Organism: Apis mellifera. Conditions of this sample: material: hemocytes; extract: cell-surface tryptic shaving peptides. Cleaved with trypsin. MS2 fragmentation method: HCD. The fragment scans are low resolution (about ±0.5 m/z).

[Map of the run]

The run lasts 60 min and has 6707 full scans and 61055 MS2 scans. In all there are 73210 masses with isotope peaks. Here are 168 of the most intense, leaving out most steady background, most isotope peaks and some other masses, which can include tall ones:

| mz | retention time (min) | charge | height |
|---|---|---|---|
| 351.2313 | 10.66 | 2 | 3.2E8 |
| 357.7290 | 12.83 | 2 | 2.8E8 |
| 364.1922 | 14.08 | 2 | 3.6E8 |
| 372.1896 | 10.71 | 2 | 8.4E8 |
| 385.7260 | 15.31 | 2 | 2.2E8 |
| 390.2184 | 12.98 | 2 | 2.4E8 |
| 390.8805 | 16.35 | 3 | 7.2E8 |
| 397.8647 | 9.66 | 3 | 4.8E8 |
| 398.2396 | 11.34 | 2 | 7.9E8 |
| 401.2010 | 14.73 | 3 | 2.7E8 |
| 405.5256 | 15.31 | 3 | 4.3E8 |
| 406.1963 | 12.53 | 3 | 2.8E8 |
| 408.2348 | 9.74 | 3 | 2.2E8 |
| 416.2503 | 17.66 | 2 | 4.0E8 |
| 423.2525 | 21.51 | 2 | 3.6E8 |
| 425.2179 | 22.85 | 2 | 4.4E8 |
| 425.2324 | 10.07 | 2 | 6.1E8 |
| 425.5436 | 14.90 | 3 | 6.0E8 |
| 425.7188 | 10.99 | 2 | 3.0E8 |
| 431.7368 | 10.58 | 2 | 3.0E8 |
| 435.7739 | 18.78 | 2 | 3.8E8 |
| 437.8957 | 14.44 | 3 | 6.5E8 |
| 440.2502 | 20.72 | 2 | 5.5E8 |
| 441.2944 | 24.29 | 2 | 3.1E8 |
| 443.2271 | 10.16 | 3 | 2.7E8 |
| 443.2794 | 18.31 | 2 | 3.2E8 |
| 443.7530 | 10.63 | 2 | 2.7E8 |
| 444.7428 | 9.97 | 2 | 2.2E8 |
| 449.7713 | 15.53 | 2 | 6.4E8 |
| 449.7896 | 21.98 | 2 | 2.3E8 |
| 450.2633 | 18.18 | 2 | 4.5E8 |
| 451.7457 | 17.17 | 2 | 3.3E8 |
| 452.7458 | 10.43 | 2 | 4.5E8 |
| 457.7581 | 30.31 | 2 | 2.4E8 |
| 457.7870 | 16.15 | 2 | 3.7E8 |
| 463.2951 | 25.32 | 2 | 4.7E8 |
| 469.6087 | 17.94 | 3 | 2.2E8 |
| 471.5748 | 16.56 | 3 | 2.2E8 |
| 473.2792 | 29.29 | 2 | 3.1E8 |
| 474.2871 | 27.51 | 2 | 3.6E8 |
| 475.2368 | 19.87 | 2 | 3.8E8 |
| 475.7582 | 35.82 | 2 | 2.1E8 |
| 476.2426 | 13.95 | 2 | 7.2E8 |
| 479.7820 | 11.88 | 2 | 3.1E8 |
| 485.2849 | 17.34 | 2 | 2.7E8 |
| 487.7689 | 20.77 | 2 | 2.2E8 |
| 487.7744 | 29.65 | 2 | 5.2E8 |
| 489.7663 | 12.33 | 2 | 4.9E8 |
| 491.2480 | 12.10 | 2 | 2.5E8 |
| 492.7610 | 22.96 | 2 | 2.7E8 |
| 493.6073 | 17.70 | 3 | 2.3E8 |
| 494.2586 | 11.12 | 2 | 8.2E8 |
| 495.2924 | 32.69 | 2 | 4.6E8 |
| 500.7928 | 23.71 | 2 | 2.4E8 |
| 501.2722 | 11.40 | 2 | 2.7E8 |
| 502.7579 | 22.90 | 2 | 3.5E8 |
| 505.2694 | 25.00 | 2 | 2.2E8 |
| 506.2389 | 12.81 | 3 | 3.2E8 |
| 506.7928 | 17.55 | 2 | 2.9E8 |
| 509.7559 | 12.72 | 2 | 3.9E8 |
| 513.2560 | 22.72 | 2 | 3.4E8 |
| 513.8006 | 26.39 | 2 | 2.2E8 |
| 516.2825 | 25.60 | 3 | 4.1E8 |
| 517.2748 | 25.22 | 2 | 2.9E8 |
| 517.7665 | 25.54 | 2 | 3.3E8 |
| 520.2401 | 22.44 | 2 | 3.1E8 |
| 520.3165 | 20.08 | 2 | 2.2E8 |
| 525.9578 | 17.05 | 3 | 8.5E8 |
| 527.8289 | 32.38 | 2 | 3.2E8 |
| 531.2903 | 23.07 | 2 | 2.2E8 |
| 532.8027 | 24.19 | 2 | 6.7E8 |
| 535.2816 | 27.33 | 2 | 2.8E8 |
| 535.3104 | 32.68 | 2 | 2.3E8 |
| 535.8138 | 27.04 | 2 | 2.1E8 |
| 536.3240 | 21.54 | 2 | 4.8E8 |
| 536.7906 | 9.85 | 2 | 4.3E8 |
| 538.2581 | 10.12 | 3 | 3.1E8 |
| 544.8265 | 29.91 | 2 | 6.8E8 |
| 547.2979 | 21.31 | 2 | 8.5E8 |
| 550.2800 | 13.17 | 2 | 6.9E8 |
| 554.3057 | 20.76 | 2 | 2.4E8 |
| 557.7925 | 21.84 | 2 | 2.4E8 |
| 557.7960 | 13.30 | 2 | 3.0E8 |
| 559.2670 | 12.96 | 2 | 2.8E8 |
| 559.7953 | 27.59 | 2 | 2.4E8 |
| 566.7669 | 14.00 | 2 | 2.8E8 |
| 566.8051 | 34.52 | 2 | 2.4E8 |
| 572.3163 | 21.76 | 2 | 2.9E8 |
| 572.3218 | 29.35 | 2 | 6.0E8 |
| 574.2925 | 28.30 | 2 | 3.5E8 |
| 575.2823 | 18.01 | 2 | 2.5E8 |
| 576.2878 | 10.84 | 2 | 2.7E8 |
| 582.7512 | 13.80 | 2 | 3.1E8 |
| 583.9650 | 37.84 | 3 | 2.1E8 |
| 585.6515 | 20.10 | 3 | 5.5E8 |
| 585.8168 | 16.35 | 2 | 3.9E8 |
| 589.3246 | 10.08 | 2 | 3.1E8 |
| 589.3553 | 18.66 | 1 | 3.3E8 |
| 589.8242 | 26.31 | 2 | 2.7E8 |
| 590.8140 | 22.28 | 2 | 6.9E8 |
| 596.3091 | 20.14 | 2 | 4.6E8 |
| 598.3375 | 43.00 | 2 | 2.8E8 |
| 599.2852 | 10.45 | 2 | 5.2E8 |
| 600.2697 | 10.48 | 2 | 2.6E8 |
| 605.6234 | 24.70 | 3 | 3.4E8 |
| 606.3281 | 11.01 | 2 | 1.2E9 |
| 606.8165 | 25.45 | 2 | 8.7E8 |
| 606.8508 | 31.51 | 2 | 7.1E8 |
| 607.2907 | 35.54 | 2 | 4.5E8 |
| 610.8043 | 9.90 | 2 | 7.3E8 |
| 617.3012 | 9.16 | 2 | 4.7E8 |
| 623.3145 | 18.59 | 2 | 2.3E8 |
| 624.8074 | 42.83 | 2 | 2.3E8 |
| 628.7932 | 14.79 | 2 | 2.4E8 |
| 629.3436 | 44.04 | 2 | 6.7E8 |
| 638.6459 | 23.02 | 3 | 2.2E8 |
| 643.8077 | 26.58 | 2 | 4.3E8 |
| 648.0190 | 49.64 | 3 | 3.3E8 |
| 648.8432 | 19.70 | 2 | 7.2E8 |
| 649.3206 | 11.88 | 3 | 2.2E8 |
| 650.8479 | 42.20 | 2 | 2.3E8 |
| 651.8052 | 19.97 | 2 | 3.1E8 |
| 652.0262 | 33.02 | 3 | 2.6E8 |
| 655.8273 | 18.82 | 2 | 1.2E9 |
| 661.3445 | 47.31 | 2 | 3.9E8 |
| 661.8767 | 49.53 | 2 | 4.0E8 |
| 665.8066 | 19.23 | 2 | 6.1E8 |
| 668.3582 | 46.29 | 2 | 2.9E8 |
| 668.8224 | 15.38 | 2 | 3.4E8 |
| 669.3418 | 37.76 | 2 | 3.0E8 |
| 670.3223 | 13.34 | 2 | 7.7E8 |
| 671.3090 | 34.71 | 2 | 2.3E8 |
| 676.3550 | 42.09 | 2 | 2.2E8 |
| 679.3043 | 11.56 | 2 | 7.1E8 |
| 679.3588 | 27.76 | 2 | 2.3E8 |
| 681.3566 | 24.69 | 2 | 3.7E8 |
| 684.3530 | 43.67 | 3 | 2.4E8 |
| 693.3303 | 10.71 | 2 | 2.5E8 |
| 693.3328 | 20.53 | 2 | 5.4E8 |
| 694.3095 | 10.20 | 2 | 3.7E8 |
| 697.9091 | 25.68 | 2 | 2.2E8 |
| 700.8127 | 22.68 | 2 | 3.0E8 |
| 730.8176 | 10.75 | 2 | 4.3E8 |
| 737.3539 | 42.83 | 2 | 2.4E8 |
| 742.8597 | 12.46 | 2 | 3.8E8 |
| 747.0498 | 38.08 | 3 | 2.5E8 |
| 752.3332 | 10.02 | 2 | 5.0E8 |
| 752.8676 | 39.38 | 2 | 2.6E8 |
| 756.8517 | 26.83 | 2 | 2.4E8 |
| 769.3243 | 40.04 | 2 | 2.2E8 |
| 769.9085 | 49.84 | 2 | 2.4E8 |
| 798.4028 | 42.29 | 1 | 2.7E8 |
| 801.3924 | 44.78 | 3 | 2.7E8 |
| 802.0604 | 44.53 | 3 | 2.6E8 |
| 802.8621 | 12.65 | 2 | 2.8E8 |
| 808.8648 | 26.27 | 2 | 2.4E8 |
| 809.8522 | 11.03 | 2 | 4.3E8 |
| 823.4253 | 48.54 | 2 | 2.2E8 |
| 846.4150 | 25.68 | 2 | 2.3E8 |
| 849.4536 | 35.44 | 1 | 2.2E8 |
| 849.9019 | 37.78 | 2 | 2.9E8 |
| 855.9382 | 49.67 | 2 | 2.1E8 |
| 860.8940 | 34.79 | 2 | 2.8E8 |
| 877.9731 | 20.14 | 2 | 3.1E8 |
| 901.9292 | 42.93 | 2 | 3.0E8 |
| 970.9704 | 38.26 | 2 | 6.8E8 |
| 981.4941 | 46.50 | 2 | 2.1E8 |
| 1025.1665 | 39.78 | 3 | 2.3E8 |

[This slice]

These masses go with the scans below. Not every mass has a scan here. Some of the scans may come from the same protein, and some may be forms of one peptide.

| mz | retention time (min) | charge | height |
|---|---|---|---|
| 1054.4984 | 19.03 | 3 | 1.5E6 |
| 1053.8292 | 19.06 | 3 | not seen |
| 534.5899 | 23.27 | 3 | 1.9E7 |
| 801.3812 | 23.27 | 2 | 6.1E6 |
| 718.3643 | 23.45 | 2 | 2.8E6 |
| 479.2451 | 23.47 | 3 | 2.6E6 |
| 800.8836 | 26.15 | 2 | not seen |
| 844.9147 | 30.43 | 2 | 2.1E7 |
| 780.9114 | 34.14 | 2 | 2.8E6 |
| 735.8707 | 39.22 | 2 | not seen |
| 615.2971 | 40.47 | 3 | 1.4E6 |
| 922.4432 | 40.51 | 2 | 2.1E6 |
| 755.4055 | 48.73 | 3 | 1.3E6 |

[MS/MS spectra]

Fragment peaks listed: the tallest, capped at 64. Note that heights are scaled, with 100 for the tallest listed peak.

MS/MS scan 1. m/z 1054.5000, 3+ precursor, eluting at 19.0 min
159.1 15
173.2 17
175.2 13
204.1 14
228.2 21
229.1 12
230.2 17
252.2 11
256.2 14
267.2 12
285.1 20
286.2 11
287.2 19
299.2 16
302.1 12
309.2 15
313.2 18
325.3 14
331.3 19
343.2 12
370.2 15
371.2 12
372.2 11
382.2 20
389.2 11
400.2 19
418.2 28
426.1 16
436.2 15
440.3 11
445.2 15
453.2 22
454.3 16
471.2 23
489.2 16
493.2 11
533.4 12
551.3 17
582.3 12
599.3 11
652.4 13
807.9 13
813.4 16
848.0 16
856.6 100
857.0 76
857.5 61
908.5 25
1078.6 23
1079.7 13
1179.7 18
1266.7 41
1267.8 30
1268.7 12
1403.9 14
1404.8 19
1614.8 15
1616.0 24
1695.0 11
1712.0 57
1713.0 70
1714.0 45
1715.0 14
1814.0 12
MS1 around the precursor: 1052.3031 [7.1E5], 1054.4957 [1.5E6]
Leading candidate: GDGTSAQSAETSIAATPPNHSTGIQQTSSTTR with an M+2 precursor 0.90
From: Nucleoporin SEH1 isoform X1 (413365, A0A7M7R6L2)
Explained peaks: y16^2+ = 856.6, y16 iso1 = 1713.0, y16 = 1712.0, y12 = 1266.7, y12 iso1 = 1267.8, b5 = 418.2, y8 = 908.5, b6-H2O = 471.2, y10 = 1078.6, b5-H2O = 400.2, b4 = 331.3, y11 = 1179.7, b4-H2O = 313.2, b3 = 230.2, y5 = 551.3, b2 = 173.2, b6 = 489.2, b7^2+ = 309.2, y15 = 1614.8, y13 = 1403.9, y1 = 175.2, y10 iso1 = 1079.7, y6 = 652.4, y5-H2O = 533.4, b7-H2O = 599.3

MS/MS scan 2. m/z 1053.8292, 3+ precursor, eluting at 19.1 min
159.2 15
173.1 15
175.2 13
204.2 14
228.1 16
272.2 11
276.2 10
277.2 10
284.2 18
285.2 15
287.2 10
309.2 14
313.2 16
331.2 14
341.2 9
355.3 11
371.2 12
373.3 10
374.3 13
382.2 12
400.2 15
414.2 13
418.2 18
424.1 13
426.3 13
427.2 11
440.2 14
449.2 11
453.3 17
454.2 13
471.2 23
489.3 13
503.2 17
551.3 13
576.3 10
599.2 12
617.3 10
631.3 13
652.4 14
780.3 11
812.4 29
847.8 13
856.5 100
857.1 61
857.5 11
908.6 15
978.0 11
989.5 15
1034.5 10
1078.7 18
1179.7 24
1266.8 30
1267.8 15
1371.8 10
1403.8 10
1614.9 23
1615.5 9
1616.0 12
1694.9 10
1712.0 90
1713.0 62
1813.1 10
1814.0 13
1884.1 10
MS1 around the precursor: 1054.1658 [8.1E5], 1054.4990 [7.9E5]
Leading candidate: GDGTSAQSAETSIAATPPNHSTGIQQTSSTTR 0.99
From: Nucleoporin SEH1 isoform X1 (413365, A0A7M7R6L2)
Explained peaks: y16^2+ = 856.5, y16 = 1712.0, y16 iso1 = 1713.0, y12 = 1266.8, y11 = 1179.7, y15 = 1614.9, b6-H2O = 471.2, b5 = 418.2, y10 = 1078.7, b4-H2O = 313.2, b5-H2O = 400.2, y12 iso1 = 1267.8, b2 = 173.1, y8 = 908.6, b4 = 331.2, y6 = 652.4, b7^2+ = 309.2, b6 = 489.3, y1 = 175.2, y17 iso1 = 1814.0, y5 = 551.3, y13 = 1403.8, y16-NH3 = 1694.9, y17 = 1813.1, b7 = 617.3, y27^2+ = 1371.8, y2 or y5^2+ = 276.2, y18 = 1884.1, y20^2+ = 1034.5

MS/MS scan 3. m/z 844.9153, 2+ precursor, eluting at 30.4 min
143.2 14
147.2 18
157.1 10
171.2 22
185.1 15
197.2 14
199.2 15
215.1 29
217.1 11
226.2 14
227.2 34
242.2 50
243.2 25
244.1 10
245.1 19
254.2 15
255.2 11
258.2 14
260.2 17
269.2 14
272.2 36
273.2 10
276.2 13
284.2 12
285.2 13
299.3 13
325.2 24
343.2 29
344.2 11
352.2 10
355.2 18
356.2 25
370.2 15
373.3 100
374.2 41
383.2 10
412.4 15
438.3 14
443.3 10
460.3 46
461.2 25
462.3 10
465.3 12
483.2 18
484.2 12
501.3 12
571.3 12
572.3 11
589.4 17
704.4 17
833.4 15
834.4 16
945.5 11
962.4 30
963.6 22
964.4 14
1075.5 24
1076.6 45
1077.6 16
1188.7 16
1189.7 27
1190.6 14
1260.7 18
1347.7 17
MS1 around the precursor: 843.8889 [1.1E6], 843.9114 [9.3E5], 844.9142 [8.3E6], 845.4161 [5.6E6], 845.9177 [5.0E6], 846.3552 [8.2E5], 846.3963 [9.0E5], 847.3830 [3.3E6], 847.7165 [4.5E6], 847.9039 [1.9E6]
Leading candidate: AGITSALLEEDESPEK 0.99
From: Glutaredoxin-related protein 5, mitochondrial (552835, A0A7M7R8W5)
Explained peaks: y3 = 373.3, b3 = 242.2, y4 = 460.3, y8 = 962.4, b4 = 343.2, y3-NH3 = 356.2, y9 = 1075.5, b4-H2O = 325.2, y8 iso1 = 963.6, y1 = 147.2, y3-H2O = 355.2, b6-H2O = 483.2, y6 = 704.4, y5 = 589.4, y10 = 1188.7, y7 = 833.4, y2-H2O = 258.2, y2 = 276.2, y5-H2O = 571.3, b6 = 501.3, y4-NH3 = 443.3

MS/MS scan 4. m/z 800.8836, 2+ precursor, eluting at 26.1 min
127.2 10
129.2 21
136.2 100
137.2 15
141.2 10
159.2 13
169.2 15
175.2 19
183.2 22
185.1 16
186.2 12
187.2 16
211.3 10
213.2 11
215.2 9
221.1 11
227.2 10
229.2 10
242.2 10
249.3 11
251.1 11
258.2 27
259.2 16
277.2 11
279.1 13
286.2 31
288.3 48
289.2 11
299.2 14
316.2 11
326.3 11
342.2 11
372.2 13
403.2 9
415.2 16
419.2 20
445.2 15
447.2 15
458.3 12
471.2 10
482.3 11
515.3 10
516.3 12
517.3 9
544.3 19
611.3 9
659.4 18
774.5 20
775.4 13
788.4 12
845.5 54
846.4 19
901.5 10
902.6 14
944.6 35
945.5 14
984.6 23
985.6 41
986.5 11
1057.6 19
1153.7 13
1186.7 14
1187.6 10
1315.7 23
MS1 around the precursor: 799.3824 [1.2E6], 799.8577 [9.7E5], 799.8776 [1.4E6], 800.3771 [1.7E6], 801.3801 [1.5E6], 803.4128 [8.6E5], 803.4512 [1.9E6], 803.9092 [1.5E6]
Leading candidate: VWEEIVGEGSGPGER 0.99
From: Nucleoporin SEH1 isoform X1 (413365, A0A7M7R6L2)
Explained peaks: y9 = 845.5, y10 = 944.6, b2 = 286.2, a2 = 258.2, y13 = 1315.7, y11 = 1057.6, b4 = 544.3, y1 = 175.2, y9 iso1 = 846.4, y7 = 659.4, b3 = 415.2, y10 iso1 = 945.5, y12 = 1186.7, immonium W = 159.2, y4 = 458.3, y8 = 788.4, a4 = 516.3, y5 = 515.3, y12 iso1 = 1187.6

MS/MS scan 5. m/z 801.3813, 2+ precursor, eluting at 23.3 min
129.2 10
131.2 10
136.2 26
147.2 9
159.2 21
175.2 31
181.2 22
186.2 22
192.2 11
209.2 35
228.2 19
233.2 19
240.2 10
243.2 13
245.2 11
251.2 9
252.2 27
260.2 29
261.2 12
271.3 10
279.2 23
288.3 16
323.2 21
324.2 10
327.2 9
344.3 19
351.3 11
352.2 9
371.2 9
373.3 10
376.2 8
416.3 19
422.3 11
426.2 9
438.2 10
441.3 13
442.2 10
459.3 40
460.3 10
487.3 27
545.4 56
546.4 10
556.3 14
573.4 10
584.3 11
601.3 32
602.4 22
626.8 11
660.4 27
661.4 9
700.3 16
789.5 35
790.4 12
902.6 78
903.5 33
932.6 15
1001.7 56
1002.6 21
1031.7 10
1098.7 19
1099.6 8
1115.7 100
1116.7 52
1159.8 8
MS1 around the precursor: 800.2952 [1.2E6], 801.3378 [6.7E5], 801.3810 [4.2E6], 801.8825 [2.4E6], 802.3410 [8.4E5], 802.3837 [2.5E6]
Leading candidate: YDAHNVLEDEQLR 0.99
From: Glutaredoxin-related protein 5, mitochondrial (552835, A0A7M7R8W5)
Explained peaks: y9 = 1115.7, y7 = 902.6, y8 = 1001.7, y4 = 545.4, y9 iso1 = 1116.7, a4 = 459.3, y6 = 789.5, y7 iso1 = 903.5, b5 = 601.3, y1 = 175.2, b4 = 487.3, y5 = 660.4, b2 = 279.2, y8 iso1 = 1002.6, y3 = 416.3, b6 = 700.3, y2 = 288.3, y6 iso1 = 790.4, b5-NH3 = 584.3, a5 = 573.4, y4 iso1 = 546.4, y2-NH3 = 271.3, a2 = 251.2, y5 iso1 = 661.4

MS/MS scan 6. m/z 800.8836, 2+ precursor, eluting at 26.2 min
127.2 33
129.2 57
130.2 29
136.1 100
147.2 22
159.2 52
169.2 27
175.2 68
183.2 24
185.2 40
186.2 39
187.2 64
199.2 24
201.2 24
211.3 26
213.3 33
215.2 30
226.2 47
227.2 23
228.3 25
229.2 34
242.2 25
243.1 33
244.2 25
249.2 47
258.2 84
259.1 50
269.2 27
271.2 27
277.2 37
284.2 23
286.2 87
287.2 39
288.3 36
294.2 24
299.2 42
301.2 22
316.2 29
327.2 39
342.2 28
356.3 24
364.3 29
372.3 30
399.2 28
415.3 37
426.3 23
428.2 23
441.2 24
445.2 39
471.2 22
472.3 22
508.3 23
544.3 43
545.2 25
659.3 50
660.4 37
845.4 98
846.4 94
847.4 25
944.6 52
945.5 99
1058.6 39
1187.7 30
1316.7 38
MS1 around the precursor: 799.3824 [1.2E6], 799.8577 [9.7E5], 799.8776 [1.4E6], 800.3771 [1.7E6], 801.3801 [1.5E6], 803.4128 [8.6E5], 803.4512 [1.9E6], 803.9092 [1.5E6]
The same precursor as scan 4 and at about the same time. Shared peaks include that scan's b2, b3, b4, y1, y7, y9 and y10.
Leading candidate: VWEEIVGEGSGPGER 0.99
From: Nucleoporin SEH1 isoform X1 (413365, A0A7M7R6L2)
Explained peaks: y9 = 845.4, b2 = 286.2, a2 = 258.2, y1 = 175.2, y10 = 944.6, immonium W = 159.2, y7 = 659.3, b4 = 544.3, b3 = 415.3, b2-NH3 = 269.2, y4-NH3 = 441.2

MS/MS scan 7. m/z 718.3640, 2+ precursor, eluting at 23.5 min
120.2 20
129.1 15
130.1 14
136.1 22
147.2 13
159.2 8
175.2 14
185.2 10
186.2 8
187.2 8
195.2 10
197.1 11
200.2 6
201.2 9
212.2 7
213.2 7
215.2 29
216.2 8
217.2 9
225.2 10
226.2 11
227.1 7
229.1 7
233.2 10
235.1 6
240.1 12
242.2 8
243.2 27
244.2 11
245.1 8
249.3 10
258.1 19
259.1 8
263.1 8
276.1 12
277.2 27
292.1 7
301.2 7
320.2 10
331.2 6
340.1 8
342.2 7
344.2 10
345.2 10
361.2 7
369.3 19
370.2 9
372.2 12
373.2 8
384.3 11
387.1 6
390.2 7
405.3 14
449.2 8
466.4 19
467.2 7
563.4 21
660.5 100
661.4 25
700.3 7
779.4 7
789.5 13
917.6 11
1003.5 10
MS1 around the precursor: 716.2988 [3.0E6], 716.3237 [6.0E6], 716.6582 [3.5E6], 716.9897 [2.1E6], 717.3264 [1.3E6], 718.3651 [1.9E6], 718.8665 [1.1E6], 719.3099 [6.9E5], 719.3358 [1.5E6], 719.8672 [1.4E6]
Leading candidate: ELFEQEPPPPPR 0.99
From: Pre-mRNA-splicing factor ISY1 homolog (LOC412966, A0A7M7M499)
Explained peaks: y6 = 660.5, a2 = 215.2, b2 = 243.2, y6 iso1 = 661.4, y5 = 563.4, immonium F = 120.2, y3 = 369.3, y4 = 466.4, y1 = 175.2, y7 = 789.5, b3-H2O = 372.2, y8 = 917.6, b2-H2O = 225.2, y4-NH3 = 449.2, b3 = 390.2, y4 iso1 = 467.2

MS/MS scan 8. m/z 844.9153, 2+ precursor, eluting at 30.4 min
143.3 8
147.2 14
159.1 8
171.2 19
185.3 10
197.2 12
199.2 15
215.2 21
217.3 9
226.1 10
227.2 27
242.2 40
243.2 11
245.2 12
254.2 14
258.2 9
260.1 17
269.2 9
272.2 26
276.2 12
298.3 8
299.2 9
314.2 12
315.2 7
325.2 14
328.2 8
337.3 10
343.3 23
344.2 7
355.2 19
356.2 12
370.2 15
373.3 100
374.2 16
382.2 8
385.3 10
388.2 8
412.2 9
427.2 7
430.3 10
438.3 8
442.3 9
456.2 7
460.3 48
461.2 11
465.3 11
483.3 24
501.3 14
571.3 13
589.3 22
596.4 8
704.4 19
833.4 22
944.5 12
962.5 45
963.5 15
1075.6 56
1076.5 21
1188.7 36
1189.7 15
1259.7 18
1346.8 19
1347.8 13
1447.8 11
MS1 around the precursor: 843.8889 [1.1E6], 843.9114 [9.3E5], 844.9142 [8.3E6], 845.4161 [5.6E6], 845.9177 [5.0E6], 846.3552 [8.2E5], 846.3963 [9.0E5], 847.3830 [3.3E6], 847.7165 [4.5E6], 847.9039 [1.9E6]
Same precursor as scan 3 and at about the same time. The peaks in common include that scan's y3, y4, y5, y6, y7, y8, y9 and y10.
Leading candidate: AGITSALLEEDESPEK 0.99
From: Glutaredoxin-related protein 5, mitochondrial (552835, A0A7M7R8W5)
Explained peaks: y3 = 373.3, y9 = 1075.6, y4 = 460.3, y8 = 962.5, b3 = 242.2, y10 = 1188.7, b6-H2O = 483.3, b4 = 343.3, y5 = 589.3, y7 = 833.4, y9 iso1 = 1076.5, y12 = 1346.8, y6 = 704.4, y3-H2O = 355.2, y11 = 1259.7, y3 iso1 = 374.2, y8 iso1 = 963.5, y10 iso1 = 1189.7, b4-H2O = 325.2, y1 = 147.2, b6 = 501.3, y5-H2O = 571.3, y12 iso1 = 1347.8, y8-H2O = 944.5, y2 = 276.2, y13 = 1447.8, y4 iso1 = 461.2, b5 = 430.3, y2-H2O = 258.2, b5-H2O = 412.2, y4-H2O = 442.3, b7-H2O = 596.4

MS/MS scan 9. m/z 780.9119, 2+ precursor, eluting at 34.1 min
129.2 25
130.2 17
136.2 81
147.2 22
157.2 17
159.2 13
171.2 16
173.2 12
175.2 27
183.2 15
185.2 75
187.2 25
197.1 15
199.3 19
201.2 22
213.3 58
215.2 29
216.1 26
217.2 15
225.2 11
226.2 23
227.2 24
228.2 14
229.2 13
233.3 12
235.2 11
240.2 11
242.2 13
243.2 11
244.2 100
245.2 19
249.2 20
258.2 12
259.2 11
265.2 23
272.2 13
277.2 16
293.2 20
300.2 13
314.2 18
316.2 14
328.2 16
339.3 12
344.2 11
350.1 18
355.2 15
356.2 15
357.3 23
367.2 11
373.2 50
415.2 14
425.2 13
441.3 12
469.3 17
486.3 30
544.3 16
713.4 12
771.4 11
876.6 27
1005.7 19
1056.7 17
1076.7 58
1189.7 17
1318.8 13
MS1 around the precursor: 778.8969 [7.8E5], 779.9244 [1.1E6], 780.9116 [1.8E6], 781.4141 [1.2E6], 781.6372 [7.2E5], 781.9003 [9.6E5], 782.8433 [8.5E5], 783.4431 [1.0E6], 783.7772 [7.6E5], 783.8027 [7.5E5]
Leading candidate: VLYEGVEADEVLPK 0.90
From: Histone acetyltransferase type B catalytic subunit (552748, A0A7M7RAQ8)
Explained peaks: y2 = 244.2, immonium Y = 136.2, a2 = 185.2, b2 = 213.3, y1-H2O = 129.2, y2-NH3 = 227.2, y2-H2O = 226.2, y3 = 357.3, y1 = 147.2, y10 = 1056.7, b5-H2O = 544.3, y3-H2O = 339.3, y7 = 771.4

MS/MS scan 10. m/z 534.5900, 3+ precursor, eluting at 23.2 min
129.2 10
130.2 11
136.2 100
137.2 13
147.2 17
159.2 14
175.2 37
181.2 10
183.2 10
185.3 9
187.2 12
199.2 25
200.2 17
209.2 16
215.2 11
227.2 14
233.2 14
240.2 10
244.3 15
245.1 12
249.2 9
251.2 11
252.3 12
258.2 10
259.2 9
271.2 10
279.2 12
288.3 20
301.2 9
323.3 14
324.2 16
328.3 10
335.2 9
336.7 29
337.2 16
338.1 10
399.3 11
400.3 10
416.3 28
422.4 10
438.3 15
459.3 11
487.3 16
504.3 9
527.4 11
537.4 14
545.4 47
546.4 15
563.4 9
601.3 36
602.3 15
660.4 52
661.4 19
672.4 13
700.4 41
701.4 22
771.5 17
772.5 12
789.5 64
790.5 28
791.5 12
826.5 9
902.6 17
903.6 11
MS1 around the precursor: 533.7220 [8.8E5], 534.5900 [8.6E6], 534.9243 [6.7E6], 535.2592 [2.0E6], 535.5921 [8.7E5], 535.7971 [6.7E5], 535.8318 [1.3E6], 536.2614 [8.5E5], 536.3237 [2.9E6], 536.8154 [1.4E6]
Same neutral mass as scan 5, at another charge and at about the same time. Recurring here: that scan's b6, y1, y2, y3, y4, y5, y6 and y7.
Leading candidate: YDAHNVLEDEQLR 0.99
From: Glutaredoxin-related protein 5, mitochondrial (552835, A0A7M7R8W5)
Explained peaks: immonium Y = 136.2, y6 = 789.5, y5 = 660.4, y4 = 545.4, b6 = 700.4, y1 = 175.2, b5 = 601.3, y6 iso1 = 790.5, y3 = 416.3, b6 iso1 = 701.4, y2 = 288.3, y5 iso1 = 661.4, y7 = 902.6, b4 = 487.3, y4 iso1 = 546.4, b5 iso1 = 602.3, b4^2+ = 244.3, b2 = 279.2, y4-H2O = 527.4, a4 = 459.3, a2 = 251.2, y3-NH3 = 399.3, y7 iso1 = 903.6, y2-NH3 = 271.2, b5^2+ = 301.2

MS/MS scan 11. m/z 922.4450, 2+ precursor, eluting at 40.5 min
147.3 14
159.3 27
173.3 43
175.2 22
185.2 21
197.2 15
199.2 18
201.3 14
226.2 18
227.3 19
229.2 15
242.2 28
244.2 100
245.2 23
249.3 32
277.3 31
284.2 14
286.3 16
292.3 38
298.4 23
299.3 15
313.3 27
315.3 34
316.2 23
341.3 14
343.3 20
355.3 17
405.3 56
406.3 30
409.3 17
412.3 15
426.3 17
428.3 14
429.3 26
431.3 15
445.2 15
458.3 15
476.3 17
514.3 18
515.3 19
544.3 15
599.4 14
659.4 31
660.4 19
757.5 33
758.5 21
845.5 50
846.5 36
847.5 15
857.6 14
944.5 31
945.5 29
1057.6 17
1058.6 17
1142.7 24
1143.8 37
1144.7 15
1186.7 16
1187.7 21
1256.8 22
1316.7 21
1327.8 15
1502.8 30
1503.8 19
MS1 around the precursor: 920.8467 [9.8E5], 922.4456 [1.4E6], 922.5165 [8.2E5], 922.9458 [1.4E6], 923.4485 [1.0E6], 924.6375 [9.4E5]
Relative to scan 4, this peptide measures about 243.12 Da heavier. Recurring here: scan 4's y1, y4, y5, y7, y9, y10, y11 and y12.
Leading candidate: TAAVWEEIVGEGSGPGER 0.99
From: Nucleoporin SEH1 isoform X1 (413365, A0A7M7R6L2)
Explained peaks: b3 = 244.2, y9 = 845.5, b2 = 173.3, a4 = 315.3, y10 = 944.5, y7 = 659.4, immonium W = 159.3, y1 = 175.2, b4 = 343.3, y5 = 515.3, b3-H2O = 226.2, y11 = 1057.6, y12 = 1186.7, y2-H2O = 286.3, y4 = 458.3

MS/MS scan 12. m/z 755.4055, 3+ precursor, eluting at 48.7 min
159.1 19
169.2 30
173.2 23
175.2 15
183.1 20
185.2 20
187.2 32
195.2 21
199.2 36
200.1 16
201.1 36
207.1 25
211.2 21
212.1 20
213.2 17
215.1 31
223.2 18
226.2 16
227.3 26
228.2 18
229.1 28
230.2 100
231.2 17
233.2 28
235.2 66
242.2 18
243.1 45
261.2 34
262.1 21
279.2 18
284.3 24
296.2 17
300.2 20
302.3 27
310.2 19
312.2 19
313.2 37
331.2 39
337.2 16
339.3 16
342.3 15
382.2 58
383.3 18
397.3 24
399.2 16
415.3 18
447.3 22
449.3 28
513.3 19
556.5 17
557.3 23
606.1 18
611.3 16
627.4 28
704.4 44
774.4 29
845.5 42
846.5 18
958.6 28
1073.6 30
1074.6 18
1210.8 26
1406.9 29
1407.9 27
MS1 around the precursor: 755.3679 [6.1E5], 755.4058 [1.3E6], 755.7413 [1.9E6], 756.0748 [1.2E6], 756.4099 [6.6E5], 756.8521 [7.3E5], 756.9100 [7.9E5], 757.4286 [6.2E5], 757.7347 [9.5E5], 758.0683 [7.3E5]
Leading candidate: TQTLSIVDPVHDIAFAPNLGR 0.99
From: Nucleoporin SEH1 isoform X1 (413365, A0A7M7R6L2)
Explained peaks: b2 = 230.2, y8 = 845.5, b3 = 331.2, b3-H2O = 313.2, y2-NH3 = 215.1, y10 = 1073.6, y13 = 1406.9, y7 = 774.4, y6 = 627.4, y9 = 958.6, y13 iso1 = 1407.9, y11 = 1210.8, y3^2+ = 173.2, b5-H2O = 513.3, y11^2+ = 606.1, y10 iso1 = 1074.6, y8 iso1 = 846.5, y5 = 556.5, y1 = 175.2

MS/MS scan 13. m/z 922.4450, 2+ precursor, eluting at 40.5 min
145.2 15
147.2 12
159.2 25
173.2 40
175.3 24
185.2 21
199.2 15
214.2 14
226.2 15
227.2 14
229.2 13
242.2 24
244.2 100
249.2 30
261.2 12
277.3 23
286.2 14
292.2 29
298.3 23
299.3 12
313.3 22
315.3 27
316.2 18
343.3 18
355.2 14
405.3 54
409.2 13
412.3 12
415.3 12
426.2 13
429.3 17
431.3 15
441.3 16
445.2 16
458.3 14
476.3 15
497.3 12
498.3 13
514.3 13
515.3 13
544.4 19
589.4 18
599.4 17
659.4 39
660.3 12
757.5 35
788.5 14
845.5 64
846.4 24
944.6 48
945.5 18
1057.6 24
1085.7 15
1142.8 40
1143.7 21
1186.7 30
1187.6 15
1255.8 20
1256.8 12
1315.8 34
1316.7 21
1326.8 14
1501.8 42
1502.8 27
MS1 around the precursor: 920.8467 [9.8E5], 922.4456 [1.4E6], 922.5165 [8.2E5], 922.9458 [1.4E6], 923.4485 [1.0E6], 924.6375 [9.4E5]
The same precursor as scan 11 and at about the same time. The peaks in common include that scan's y1, y4, y5, y7, y9, y10, y11 and y12.
Leading candidate: TAAVWEEIVGEGSGPGER 0.99
From: Nucleoporin SEH1 isoform X1 (413365, A0A7M7R6L2)
Explained peaks: b3 = 244.2, y9 = 845.5, y10 = 944.6, y14 = 1501.8, b2 = 173.2, y7 = 659.4, y13 = 1315.8, y12 = 1186.7, a4 = 315.3, y14 iso1 = 1502.8, immonium W = 159.2, y9 iso1 = 846.4, y1 = 175.3, y11 = 1057.6, y13 iso1 = 1316.7, y10 iso1 = 945.5, b4 = 343.3, y4-NH3 = 441.3, b3-H2O = 226.2, y12 iso1 = 1187.6, a2 = 145.2, y4 = 458.3, y8 = 788.5, y2-H2O = 286.2, y5 = 515.3, y5-NH3 = 498.3, y5-H2O = 497.3, y7 iso1 = 660.3

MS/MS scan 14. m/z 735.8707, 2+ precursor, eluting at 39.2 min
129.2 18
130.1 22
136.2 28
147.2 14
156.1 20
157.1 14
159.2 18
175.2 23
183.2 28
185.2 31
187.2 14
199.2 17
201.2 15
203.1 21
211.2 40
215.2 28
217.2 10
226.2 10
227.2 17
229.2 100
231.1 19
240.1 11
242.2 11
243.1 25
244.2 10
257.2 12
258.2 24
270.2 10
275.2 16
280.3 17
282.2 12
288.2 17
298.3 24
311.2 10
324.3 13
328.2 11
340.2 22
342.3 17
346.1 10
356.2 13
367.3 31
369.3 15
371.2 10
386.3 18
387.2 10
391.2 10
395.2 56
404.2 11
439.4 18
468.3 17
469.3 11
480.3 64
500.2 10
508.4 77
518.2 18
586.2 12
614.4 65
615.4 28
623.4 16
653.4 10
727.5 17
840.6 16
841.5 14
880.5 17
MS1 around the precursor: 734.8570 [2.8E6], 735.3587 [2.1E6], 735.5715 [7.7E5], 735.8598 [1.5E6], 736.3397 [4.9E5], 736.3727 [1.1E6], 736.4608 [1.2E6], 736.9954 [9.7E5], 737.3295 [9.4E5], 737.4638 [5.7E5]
Leading candidate: DDDDGILLPLEQK 0.99
From: Pre-mRNA-splicing factor ISY1 homolog (LOC412966, A0A7M7M499)
Explained peaks: y5 = 614.4, y5 iso1 = 615.4, y2-NH3 = 258.2, y1-NH3 = 130.1, a2 = 203.1, b2 = 231.1, b5 = 518.2, y3-H2O = 386.3, y6 = 727.5, y7 = 840.6, y2 = 275.2, y1 = 147.2, y2-H2O = 257.2, y3 = 404.2, b3-H2O = 328.2, b3 = 346.1, b5-H2O or y4-NH3 = 500.2

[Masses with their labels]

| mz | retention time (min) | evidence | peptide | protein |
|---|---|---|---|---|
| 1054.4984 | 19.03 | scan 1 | GDGTSAQSAETSIAATPPNHSTGIQQTSSTTR with an M+2 precursor | Nucleoporin SEH1 isoform X1 (A0A7M7R6L2) |
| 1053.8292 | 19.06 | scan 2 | GDGTSAQSAETSIAATPPNHSTGIQQTSSTTR | Nucleoporin SEH1 isoform X1 (A0A7M7R6L2) |
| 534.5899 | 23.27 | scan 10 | YDAHNVLEDEQLR | Glutaredoxin-related protein 5, mitochondrial (A0A7M7R8W5) |
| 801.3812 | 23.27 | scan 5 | YDAHNVLEDEQLR | Glutaredoxin-related protein 5, mitochondrial (A0A7M7R8W5) |
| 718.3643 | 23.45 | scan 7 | ELFEQEPPPPPR | Pre-mRNA-splicing factor ISY1 homolog (A0A7M7M499) |
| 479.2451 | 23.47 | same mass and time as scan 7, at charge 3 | ELFEQEPPPPPR | Pre-mRNA-splicing factor ISY1 homolog (A0A7M7M499) |
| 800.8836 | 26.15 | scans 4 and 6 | VWEEIVGEGSGPGER | Nucleoporin SEH1 isoform X1 (A0A7M7R6L2) |
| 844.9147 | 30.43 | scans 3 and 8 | AGITSALLEEDESPEK | Glutaredoxin-related protein 5, mitochondrial (A0A7M7R8W5) |
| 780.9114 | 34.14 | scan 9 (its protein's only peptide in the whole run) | VLYEGVEADEVLPK | Histone acetyltransferase type B catalytic subunit (A0A7M7RAQ8) (rests on one peptide) |
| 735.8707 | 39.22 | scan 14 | DDDDGILLPLEQK | Pre-mRNA-splicing factor ISY1 homolog (A0A7M7M499) |
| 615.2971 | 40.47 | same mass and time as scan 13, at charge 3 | TAAVWEEIVGEGSGPGER | Nucleoporin SEH1 isoform X1 (A0A7M7R6L2) |
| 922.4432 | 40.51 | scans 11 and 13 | TAAVWEEIVGEGSGPGER | Nucleoporin SEH1 isoform X1 (A0A7M7R6L2) |
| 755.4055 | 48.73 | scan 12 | TQTLSIVDPVHDIAFAPNLGR | Nucleoporin SEH1 isoform X1 (A0A7M7R6L2) |

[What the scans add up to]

- Scans 1, 2, 4, 6, 11, 12 and 13: 4 peptides of Nucleoporin SEH1 isoform X1 (413365, A0A7M7R6L2). These scans cover residues 82-99, 213-233 and 319-350 of its 408 residues.
- Scans 3, 5, 8 and 10: 2 peptides of Glutaredoxin-related protein 5, mitochondrial (552835, A0A7M7R8W5). These scans cover residues 58-70 and 114-129 of its 133 residues.
- Scans 7 and 14: 2 peptides of Pre-mRNA-splicing factor ISY1 homolog (LOC412966, A0A7M7M499). These scans cover residues 136-147 and 166-178 of its 237 residues.